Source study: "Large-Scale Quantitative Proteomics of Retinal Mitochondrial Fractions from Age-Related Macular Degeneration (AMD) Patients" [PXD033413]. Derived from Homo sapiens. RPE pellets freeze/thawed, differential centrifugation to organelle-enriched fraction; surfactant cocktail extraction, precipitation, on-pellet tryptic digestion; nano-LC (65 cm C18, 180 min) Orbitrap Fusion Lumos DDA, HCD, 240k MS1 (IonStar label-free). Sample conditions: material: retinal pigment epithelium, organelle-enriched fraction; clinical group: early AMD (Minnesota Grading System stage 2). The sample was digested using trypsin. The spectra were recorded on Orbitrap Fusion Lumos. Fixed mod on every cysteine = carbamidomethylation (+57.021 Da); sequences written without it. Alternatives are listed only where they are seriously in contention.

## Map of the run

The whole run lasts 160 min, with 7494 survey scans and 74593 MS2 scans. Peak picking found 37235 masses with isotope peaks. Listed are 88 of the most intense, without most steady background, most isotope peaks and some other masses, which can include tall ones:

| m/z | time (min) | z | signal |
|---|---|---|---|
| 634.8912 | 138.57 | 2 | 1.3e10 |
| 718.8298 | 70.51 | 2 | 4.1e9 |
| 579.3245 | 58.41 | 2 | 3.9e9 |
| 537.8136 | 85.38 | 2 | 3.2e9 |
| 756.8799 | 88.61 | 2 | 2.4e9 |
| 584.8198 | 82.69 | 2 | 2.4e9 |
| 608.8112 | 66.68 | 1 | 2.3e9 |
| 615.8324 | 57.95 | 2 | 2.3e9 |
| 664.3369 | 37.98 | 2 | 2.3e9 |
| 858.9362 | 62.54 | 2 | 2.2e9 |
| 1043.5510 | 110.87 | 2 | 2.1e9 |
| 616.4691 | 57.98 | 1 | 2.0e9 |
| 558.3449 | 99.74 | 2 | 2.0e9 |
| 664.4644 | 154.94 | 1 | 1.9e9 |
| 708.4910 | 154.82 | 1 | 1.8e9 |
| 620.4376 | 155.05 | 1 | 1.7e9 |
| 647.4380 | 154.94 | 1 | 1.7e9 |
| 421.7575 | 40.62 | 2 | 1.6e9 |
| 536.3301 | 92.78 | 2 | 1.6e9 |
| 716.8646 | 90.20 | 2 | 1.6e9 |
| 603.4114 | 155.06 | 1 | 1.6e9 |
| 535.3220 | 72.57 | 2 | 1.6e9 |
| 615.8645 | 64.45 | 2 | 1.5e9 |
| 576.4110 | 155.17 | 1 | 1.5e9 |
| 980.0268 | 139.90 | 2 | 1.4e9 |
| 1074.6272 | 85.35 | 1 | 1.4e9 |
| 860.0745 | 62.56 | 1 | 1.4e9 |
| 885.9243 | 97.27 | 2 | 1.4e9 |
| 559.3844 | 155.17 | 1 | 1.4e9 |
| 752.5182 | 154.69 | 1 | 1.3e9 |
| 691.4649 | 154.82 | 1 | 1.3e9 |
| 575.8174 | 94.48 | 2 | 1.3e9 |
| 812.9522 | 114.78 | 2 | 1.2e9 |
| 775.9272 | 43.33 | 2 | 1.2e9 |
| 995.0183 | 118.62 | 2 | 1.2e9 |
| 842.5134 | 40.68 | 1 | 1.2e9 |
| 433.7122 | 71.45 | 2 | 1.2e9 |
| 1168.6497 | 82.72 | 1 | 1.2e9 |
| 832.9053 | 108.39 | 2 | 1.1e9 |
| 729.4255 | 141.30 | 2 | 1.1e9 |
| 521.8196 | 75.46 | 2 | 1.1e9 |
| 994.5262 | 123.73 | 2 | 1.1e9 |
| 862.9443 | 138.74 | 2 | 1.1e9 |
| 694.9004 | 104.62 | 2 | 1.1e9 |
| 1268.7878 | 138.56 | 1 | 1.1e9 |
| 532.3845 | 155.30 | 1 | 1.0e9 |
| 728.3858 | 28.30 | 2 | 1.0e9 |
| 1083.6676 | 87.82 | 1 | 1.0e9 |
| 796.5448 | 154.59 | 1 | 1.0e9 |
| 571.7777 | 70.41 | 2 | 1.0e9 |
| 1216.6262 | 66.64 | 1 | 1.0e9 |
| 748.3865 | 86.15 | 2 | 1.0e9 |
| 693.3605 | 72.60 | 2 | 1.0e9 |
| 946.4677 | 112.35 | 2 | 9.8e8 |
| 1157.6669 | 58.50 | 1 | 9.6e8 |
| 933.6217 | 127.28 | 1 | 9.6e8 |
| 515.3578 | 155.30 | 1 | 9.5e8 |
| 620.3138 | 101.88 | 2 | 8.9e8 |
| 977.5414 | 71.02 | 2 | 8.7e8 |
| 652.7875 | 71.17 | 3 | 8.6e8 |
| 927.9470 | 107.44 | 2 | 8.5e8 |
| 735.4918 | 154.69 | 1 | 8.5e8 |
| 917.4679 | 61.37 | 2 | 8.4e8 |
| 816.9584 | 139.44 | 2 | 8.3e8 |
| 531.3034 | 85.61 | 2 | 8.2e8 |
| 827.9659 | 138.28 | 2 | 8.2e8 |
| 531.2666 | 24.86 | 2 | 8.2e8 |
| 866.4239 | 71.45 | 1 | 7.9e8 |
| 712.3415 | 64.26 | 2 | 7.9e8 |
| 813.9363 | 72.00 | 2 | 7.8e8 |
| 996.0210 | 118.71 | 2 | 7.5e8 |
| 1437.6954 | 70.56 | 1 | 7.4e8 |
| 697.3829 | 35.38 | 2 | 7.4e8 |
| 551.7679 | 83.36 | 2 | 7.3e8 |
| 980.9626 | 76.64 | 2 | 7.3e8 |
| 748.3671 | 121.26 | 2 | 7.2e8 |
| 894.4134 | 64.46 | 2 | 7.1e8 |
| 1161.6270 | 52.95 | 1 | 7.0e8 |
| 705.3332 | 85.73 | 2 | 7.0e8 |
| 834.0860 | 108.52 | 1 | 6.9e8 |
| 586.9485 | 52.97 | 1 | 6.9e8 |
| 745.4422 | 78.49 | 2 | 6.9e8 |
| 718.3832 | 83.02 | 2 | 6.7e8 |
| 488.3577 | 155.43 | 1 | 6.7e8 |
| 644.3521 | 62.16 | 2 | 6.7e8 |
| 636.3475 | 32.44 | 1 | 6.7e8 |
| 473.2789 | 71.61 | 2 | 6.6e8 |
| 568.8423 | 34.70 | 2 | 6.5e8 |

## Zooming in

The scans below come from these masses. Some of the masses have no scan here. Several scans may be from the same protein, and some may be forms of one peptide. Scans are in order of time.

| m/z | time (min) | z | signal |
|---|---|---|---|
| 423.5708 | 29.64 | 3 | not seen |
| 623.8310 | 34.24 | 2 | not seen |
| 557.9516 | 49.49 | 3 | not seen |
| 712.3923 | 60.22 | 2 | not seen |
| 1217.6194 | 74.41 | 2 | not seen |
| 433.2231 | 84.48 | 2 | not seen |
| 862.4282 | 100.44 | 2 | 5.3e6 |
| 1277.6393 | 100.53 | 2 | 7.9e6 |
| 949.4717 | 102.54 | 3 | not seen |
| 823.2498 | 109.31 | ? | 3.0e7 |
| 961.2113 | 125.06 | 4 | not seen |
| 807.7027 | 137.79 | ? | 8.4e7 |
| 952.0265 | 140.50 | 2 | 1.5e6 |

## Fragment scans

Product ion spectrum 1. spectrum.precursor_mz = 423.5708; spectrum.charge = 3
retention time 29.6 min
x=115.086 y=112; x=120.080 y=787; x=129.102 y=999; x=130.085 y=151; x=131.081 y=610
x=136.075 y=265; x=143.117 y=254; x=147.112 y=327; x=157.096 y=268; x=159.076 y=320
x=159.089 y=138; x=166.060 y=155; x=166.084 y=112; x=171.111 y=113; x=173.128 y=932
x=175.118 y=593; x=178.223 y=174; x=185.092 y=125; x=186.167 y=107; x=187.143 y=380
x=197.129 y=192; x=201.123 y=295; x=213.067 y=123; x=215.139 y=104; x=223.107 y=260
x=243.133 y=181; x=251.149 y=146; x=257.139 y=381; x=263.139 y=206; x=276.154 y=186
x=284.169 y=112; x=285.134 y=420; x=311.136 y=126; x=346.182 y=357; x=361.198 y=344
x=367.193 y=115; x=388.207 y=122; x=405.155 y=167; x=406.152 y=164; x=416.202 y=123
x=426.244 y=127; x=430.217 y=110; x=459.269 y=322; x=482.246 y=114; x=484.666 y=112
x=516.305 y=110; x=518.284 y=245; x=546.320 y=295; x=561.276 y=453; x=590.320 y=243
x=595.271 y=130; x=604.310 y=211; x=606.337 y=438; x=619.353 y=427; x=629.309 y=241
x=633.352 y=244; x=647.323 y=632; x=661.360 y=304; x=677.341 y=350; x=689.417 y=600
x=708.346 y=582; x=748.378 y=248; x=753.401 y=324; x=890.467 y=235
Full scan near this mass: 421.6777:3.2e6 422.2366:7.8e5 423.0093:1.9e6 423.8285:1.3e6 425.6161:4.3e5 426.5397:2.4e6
Peptide: KLHHFFIGNR [near certain]
From: Inositol 1,4,5-trisphosphate receptor-interacting protein (ITPRIP, Q8IWB1)
Assigned peaks: 175.118 (y1+), 346.182 (y3+), 459.269 (y4+), 606.337 (y5+), 753.401 (y6+), 890.467 (y7+), 516.305 (b4+), 120.080 (F immonium)

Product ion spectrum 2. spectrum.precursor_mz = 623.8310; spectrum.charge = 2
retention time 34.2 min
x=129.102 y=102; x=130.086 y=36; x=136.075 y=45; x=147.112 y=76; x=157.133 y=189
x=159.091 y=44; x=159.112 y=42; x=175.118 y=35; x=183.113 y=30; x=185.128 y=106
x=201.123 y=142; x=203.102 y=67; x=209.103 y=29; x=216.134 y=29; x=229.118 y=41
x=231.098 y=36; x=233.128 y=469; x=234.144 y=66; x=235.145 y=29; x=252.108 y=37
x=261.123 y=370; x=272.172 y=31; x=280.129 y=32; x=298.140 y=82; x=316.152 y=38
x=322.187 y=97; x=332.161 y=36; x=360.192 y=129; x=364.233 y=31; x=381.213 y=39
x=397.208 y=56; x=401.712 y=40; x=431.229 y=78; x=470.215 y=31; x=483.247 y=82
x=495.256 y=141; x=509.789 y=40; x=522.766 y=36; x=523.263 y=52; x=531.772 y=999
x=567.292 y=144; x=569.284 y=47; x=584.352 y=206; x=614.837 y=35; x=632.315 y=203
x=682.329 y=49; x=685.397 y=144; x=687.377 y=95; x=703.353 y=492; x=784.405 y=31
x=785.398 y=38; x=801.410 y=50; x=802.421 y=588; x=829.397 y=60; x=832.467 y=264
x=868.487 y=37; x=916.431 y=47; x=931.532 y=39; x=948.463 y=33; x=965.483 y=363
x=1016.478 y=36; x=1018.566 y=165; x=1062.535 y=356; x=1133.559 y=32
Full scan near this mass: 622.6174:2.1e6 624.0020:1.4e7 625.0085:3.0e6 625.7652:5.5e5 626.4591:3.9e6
Peptide: IAPYVAHNFSK [near certain]
From: Pyruvate carboxylase, mitochondrial (PC, P11498)
Assigned peaks: 147.112 (y1+), 234.144 (y2+), 381.213 (y3+), 495.256 (y4+), 632.315 (y5+), 703.353 (y6+), 802.421 (y7+), 401.712 (y7++), 965.483 (y8+), 483.247 (y8++), 1062.535 (y9+), 531.772 (y9++), 567.292 (y10++), 185.128 (b2+), 129.102 (y1-H2O+), 130.086 (y1-NH3+), 216.134 (y2-H2O+), 784.405 (y7-H2O+), 785.398 (y7-NH3+), 948.463 (y8-NH3+), 522.766 (y9-H2O++), 523.263 (y9-NH3++), 157.133 (a2+), 209.103 (internal-AH), 233.128 (internal-PY-CO), 252.108 (internal-HN), 261.123 (internal-PY), 332.161 (internal-APY), 360.192 (internal-PYV), 431.229 (internal-APYV), 470.215 (internal-AHNF), 682.329 (internal-PYVAHN), 136.075 (Y immonium)

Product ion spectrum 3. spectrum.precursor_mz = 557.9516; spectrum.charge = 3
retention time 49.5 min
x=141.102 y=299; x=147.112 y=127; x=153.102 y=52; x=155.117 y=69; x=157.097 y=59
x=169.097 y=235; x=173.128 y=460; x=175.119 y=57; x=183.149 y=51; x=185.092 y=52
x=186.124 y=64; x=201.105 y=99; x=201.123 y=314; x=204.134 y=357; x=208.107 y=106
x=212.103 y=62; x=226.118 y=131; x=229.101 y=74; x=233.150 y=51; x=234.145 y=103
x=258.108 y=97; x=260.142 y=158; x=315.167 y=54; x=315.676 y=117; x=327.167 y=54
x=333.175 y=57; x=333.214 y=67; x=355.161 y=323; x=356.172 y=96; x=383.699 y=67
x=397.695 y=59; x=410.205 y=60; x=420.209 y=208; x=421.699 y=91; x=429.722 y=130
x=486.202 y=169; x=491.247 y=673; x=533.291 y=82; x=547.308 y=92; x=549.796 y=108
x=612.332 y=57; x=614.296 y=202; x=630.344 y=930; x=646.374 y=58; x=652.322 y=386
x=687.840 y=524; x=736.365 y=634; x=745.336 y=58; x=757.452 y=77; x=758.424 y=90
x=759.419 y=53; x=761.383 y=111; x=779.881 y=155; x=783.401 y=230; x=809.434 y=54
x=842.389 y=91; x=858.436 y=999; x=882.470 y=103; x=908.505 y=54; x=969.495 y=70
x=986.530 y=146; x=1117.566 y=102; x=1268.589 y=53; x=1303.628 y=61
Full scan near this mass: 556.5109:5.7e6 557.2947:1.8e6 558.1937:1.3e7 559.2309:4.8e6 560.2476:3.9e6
Peptide: LSPAGEMKPMPLSEGK [near certain]
From: Bcl-2-like protein 13 (BCL2L13, Q9BXK5)
Assigned peaks: 147.112 (y1+), 204.134 (y2+), 333.175 (y3+), 420.209 (y4+), 533.291 (y5+), 630.344 (y6+), 315.676 (y6++), 761.383 (y7+), 858.436 (y8+), 429.722 (y8++), 986.530 (y9+), 1117.566 (y10+), 1303.628 (y12+), 652.322 (y12++), 687.840 (y13++), 736.365 (y14++), 491.247 (y14+++), 779.881 (y15++), 201.123 (b2+), 186.124 (y2-H2O+), 315.167 (y3-H2O+), 612.332 (y6-H2O+), 173.128 (a2+), 141.102 (internal-PA-CO), 157.097 (internal-SP-CO), 169.097 (internal-PA), 185.092 (internal-SP), 201.105 (internal-PM-CO), 226.118 (internal-PAG), 229.101 (internal-PM), 258.108 (internal-AGE), 260.142 (internal-MK), 355.161 (internal-PAGE), 486.202 (internal-PAGEM), 614.296 (internal-PAGEMK)

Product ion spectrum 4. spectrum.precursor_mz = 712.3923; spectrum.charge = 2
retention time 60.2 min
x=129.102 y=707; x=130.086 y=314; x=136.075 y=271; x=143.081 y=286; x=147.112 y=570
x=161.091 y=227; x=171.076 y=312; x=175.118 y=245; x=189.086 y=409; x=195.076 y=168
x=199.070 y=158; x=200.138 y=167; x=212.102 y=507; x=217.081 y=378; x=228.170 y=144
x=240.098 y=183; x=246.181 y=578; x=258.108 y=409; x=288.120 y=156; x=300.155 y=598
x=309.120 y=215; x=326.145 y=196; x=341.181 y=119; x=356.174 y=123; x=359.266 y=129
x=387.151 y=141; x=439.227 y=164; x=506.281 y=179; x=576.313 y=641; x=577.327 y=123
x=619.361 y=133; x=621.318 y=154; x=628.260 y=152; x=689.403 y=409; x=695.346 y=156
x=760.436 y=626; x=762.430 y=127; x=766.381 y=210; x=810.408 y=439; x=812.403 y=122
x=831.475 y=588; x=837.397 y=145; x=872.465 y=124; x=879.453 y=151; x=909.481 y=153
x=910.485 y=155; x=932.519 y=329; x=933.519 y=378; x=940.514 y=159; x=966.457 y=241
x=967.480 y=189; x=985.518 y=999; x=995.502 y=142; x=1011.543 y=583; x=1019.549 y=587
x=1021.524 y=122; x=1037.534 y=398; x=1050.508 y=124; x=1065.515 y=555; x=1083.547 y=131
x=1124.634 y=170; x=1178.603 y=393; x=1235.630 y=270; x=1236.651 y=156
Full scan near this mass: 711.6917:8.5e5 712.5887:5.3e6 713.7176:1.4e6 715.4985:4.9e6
Peptide: ADLLADHTEVIVK [near certain]
From: Ventricular zone-expressed PH domain-containing protein homolog 1 (VEPH1, Q14D04)
Assigned peaks: 147.112 (y1+), 246.181 (y2+), 359.266 (y3+), 940.514 (y8+), 1011.543 (y9+), 506.281 (y9++), 1124.634 (y10+), 619.361 (y11++), 300.155 (b3+), 837.397 (b8+), 966.457 (b9+), 1065.515 (b10+), 1178.603 (b11+), 129.102 (y1-H2O+), 130.086 (y1-NH3+), 228.170 (y2-H2O+)
Probably mixed in: STSESTAALGCLVK (2+), giving 189.086 (b2+), 576.313 (y5+), 689.403 (y6+), 760.436 (y7+), 831.475 (y8+), 932.519 (y9+), 1019.549 (y10+), 1235.630 (y12+)

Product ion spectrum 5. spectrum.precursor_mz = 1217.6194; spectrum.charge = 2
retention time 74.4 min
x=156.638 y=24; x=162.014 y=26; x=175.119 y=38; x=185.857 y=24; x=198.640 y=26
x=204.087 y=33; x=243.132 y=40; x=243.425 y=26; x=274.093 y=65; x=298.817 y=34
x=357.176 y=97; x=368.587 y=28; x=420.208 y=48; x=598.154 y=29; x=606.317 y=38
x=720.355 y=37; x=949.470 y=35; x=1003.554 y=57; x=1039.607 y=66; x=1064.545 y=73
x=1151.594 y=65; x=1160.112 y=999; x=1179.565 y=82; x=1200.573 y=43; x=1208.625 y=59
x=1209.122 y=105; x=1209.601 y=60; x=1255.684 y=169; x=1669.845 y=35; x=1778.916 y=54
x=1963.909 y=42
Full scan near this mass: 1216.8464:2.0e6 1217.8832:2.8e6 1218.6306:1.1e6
Peptide: DPSEARPLTPDSEPLYHAVIAR [very likely]
From: Arylsulfatase D (ARSD, P51689)
Assigned peaks: 175.119 (y1+), 1039.607 (y9+), 1255.684 (y11+), 1003.554 (y18++), 1160.112 (y21++), 1064.545 (b10+), 1179.565 (b11+), 1151.594 (y21-NH3++), 949.470 (b9-H2O+), 1208.625 (precursor-H2O++), 1209.122 (precursor-NH3++)

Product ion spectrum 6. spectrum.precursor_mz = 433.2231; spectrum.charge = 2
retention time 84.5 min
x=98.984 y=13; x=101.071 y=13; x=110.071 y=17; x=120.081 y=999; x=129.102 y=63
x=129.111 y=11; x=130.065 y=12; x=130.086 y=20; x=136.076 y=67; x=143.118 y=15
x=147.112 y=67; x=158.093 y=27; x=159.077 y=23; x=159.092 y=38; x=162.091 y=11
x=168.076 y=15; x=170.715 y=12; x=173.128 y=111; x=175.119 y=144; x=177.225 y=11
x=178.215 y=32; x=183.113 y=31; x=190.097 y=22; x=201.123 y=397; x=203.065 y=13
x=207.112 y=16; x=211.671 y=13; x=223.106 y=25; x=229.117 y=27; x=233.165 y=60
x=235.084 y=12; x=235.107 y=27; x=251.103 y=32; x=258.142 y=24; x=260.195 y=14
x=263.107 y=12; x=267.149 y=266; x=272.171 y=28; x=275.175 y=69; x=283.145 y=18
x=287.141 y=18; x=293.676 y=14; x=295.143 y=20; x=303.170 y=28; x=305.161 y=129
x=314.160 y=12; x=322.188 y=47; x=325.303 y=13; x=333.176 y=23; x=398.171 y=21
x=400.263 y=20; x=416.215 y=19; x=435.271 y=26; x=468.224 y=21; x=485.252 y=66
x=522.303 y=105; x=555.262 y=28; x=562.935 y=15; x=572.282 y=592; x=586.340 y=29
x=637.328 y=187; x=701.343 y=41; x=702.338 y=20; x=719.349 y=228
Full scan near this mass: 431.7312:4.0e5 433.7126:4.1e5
Peptide: DLDSIFR [likely]
From: KxDL motif-containing protein 1 (KXD1, Q9BQD3), if the peptide is right
Assigned peaks: 175.119 (y1+), 322.188 (y2+), 435.271 (y3+), 522.303 (y4+), 637.328 (y5+), 229.117 (b2+), 158.093 (y1-NH3+), 305.161 (y2-NH3+), 201.123 (a2+), 203.065 (internal-DS), 120.081 (F immonium)

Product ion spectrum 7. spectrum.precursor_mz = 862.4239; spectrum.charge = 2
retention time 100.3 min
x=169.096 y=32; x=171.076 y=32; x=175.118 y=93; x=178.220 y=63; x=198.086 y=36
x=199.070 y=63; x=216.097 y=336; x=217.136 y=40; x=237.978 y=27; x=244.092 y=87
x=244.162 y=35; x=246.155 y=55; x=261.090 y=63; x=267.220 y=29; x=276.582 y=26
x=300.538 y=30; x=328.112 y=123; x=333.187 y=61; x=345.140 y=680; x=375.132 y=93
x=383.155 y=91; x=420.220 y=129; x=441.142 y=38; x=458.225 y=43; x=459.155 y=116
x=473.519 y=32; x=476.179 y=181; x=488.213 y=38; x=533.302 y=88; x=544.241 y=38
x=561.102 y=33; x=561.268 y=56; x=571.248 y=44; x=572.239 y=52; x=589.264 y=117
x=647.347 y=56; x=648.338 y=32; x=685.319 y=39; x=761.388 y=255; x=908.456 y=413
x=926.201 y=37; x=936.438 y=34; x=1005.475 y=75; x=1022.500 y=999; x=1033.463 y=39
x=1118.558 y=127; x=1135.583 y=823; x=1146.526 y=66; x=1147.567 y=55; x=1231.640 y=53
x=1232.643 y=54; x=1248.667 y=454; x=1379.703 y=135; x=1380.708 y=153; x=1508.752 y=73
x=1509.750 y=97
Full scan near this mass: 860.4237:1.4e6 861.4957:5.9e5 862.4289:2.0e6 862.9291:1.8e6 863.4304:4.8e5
Peptide: TNEMLLNFNNLSSAR [near certain]
From: KxDL motif-containing protein 1 (KXD1, Q9BQD3)
Assigned peaks: 175.118 (y1+), 246.155 (y2+), 333.187 (y3+), 420.220 (y4+), 533.302 (y5+), 647.347 (y6+), 761.388 (y7+), 908.456 (y8+), 1022.500 (y9+), 1135.583 (y10+), 1248.667 (y11+), 1379.703 (y12+), 1508.752 (y13+), 216.097 (b2+), 345.140 (b3+), 476.179 (b4+), 589.264 (b5+), 1005.475 (y9-NH3+), 1118.558 (y10-NH3+), 1231.640 (y11-NH3+), 198.086 (b2-H2O+), 199.070 (b2-NH3+), 328.112 (b3-NH3+), 459.155 (b4-NH3+), 571.248 (b5-H2O+), 572.239 (b5-NH3+), 685.319 (b6-NH3+), 561.268 (a5+), 244.092 (internal-NE), 261.090 (internal-EM), 375.132 (internal-NEM), 488.213 (internal-NEML), 1232.643 (y11-NH3+ isotope), 1380.708 (y12+ isotope), 1509.750 (y13+ isotope)

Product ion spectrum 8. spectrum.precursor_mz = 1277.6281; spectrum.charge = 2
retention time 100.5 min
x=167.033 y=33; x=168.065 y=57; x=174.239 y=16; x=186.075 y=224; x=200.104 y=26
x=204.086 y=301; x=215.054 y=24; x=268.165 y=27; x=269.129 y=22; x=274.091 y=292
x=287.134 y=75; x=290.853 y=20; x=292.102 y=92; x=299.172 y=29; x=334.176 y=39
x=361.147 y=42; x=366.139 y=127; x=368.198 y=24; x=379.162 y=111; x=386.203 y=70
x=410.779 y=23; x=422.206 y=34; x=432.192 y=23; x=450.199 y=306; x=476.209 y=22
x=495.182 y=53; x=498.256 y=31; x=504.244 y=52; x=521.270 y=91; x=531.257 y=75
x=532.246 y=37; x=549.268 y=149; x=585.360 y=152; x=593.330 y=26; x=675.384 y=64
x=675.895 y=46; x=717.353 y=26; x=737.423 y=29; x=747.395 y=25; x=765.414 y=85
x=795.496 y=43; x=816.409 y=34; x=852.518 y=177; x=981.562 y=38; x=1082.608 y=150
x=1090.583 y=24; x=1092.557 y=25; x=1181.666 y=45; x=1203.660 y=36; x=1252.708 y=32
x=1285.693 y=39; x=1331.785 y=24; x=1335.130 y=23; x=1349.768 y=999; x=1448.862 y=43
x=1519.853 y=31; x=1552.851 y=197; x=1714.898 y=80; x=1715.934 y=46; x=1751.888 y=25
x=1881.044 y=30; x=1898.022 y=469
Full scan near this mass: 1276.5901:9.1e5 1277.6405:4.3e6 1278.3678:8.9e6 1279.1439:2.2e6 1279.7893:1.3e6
Peptide: YSQAVPAVTEGPIPEVLK with O-linked sugar of composition HexNAc1Hex1NeuAc1 (+656.228 Da) (unlocalised) [very likely]
From: Cathepsin D (CTSD, P07339)
Assigned peaks: 585.360 (y5+), 795.496 (y7+), 852.518 (y8+), 981.562 (y9+), 1082.608 (y10+), 1181.666 (y11+), 1252.708 (y12+), 1349.768 (y13+), 675.384 (y13++), 1519.853 (y15+), 379.162 (b3+), 450.199 (b4+), 549.268 (b5+), 717.353 (b7+), 1751.888 (b17+), 361.147 (b3-H2O+), 432.192 (b4-H2O+), 531.257 (b5-H2O+), 532.246 (b5-NH3+), 422.206 (a4+), 521.270 (a5+), 168.065 (ox HexNAc-2H2O), 186.075 (ox HexNAc-H2O), 204.086 (ox HexNAc), 274.091 (ox NeuAc-H2O), 292.102 (ox NeuAc), 366.139 (ox HexHexNAc), 1898.022 (Y0+), 200.104 (internal-QA), 268.165 (internal-AVP), 287.134 (internal-SQA), 299.172 (internal-QAV), 386.203 (internal-SQAV), 498.256 (internal-PAVTE)

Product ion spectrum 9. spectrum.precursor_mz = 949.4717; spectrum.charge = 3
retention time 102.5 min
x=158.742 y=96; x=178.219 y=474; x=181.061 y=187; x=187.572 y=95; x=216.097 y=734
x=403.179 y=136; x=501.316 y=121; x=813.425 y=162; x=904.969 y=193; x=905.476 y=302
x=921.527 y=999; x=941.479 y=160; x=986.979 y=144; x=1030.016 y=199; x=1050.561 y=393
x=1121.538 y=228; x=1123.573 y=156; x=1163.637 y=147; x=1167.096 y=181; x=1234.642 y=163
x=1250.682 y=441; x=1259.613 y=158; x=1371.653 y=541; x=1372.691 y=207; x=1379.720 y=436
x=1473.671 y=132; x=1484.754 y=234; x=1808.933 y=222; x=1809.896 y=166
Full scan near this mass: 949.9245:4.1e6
Peptide: SQLGESSVSYPNIIHIDSENLSETVK [very likely]
From: Ventricular zone-expressed PH domain-containing protein homolog 1 (VEPH1, Q14D04)
Assigned peaks: 1121.538 (y10+), 1484.754 (y13+), 1808.933 (y16+), 904.969 (y16++), 1030.016 (y18++), 1259.613 (y23++), 216.097 (b2+), 403.179 (internal-ESSV), 905.476 (y16++ isotope)
Probably mixed in: WSFVESLEPSHVVQVR (2+), giving 501.316 (y4+), 921.527 (y8+), 1050.561 (y9+), 1250.682 (y11+), 1379.720 (y12+)

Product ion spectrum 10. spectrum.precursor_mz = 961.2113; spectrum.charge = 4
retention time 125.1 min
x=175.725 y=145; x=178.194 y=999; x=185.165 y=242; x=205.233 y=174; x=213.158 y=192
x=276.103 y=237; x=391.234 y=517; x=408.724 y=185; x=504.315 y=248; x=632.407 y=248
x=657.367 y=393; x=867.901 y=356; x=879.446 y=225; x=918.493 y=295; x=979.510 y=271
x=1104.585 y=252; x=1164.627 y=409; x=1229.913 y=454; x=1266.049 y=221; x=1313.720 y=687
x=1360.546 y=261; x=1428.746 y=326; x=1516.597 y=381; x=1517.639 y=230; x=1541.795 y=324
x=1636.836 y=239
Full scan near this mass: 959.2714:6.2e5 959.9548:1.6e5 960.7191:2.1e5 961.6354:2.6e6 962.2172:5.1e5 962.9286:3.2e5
Peptide: GVGSDDGEDENRGDIPASISLSEIDPLGQGNDKLPFK [very likely]
From: Ventricular zone-expressed PH domain-containing protein homolog 1 (VEPH1, Q14D04)
Assigned peaks: 391.234 (y3+), 504.315 (y4+), 632.407 (y5+), 918.493 (y8+), 1313.720 (y12+), 657.367 (y12++), 1428.746 (y13+), 1541.795 (y14+), 879.446 (y16++), 979.510 (y18++), 1516.597 (b15+)

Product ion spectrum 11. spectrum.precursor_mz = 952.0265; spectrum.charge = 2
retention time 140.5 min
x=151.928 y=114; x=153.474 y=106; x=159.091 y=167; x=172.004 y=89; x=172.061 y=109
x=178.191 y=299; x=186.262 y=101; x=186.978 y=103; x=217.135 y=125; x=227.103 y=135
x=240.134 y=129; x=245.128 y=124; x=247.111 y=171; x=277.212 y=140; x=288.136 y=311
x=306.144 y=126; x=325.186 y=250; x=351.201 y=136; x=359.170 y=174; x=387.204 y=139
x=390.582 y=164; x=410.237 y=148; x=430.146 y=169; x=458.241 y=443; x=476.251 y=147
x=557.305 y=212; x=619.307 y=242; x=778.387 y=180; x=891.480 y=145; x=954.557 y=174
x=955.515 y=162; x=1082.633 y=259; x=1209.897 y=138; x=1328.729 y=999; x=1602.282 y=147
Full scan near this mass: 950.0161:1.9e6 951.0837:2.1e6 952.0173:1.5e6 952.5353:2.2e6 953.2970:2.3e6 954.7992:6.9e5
Peptide: FGTVAVPNILLFQGAKPM [very likely]
From: Thioredoxin domain-containing protein 15 (TXNDC15, Q96J42)
Assigned peaks: 247.111 (y2+), 778.387 (y7+), 891.480 (y8+), 1328.729 (y12+), 306.144 (b3+), 476.251 (b5+), 288.136 (b3-H2O+), 387.204 (b4-H2O+), 458.241 (b5-H2O+), 557.305 (b6-H2O+), 325.186 (internal-PNI)

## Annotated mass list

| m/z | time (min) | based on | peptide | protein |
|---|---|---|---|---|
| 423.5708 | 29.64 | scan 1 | KLHHFFIGNR | ITPRIP |
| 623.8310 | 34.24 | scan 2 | IAPYVAHNFSK | PC |
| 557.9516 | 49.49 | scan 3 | LSPAGEMKPMPLSEGK | BCL2L13 |
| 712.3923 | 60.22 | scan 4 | ADLLADHTEVIVK | VEPH1 |
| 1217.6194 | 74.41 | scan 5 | DPSEARPLTPDSEPLYHAVIAR | ARSD |
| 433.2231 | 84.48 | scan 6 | DLDSIFR (uncertain) | KXD1, if the peptide is right |
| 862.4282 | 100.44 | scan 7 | TNEMLLNFNNLSSAR | KXD1 |
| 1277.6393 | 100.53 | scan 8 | YSQAVPAVTEGPIPEVLK with O-linked sugar of composition HexNAc1Hex1NeuAc1 (+656.228 Da); the site is not settled | CTSD |
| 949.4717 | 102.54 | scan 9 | SQLGESSVSYPNIIHIDSENLSETVK | VEPH1 |
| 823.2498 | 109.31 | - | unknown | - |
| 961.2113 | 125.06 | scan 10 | GVGSDDGEDENRGDIPASISLSEIDPLGQGNDKLPFK | VEPH1 |
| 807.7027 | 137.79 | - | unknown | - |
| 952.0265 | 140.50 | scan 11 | FGTVAVPNILLFQGAKPM | TXNDC15 |

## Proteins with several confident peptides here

- Scans 4, 9 and 10: 3 peptides of Ventricular zone-expressed PH domain-containing protein homolog 1 (VEPH1, Q14D04). These scans cover residues 160-172, 459-495 and 501-526 of its 833 residues.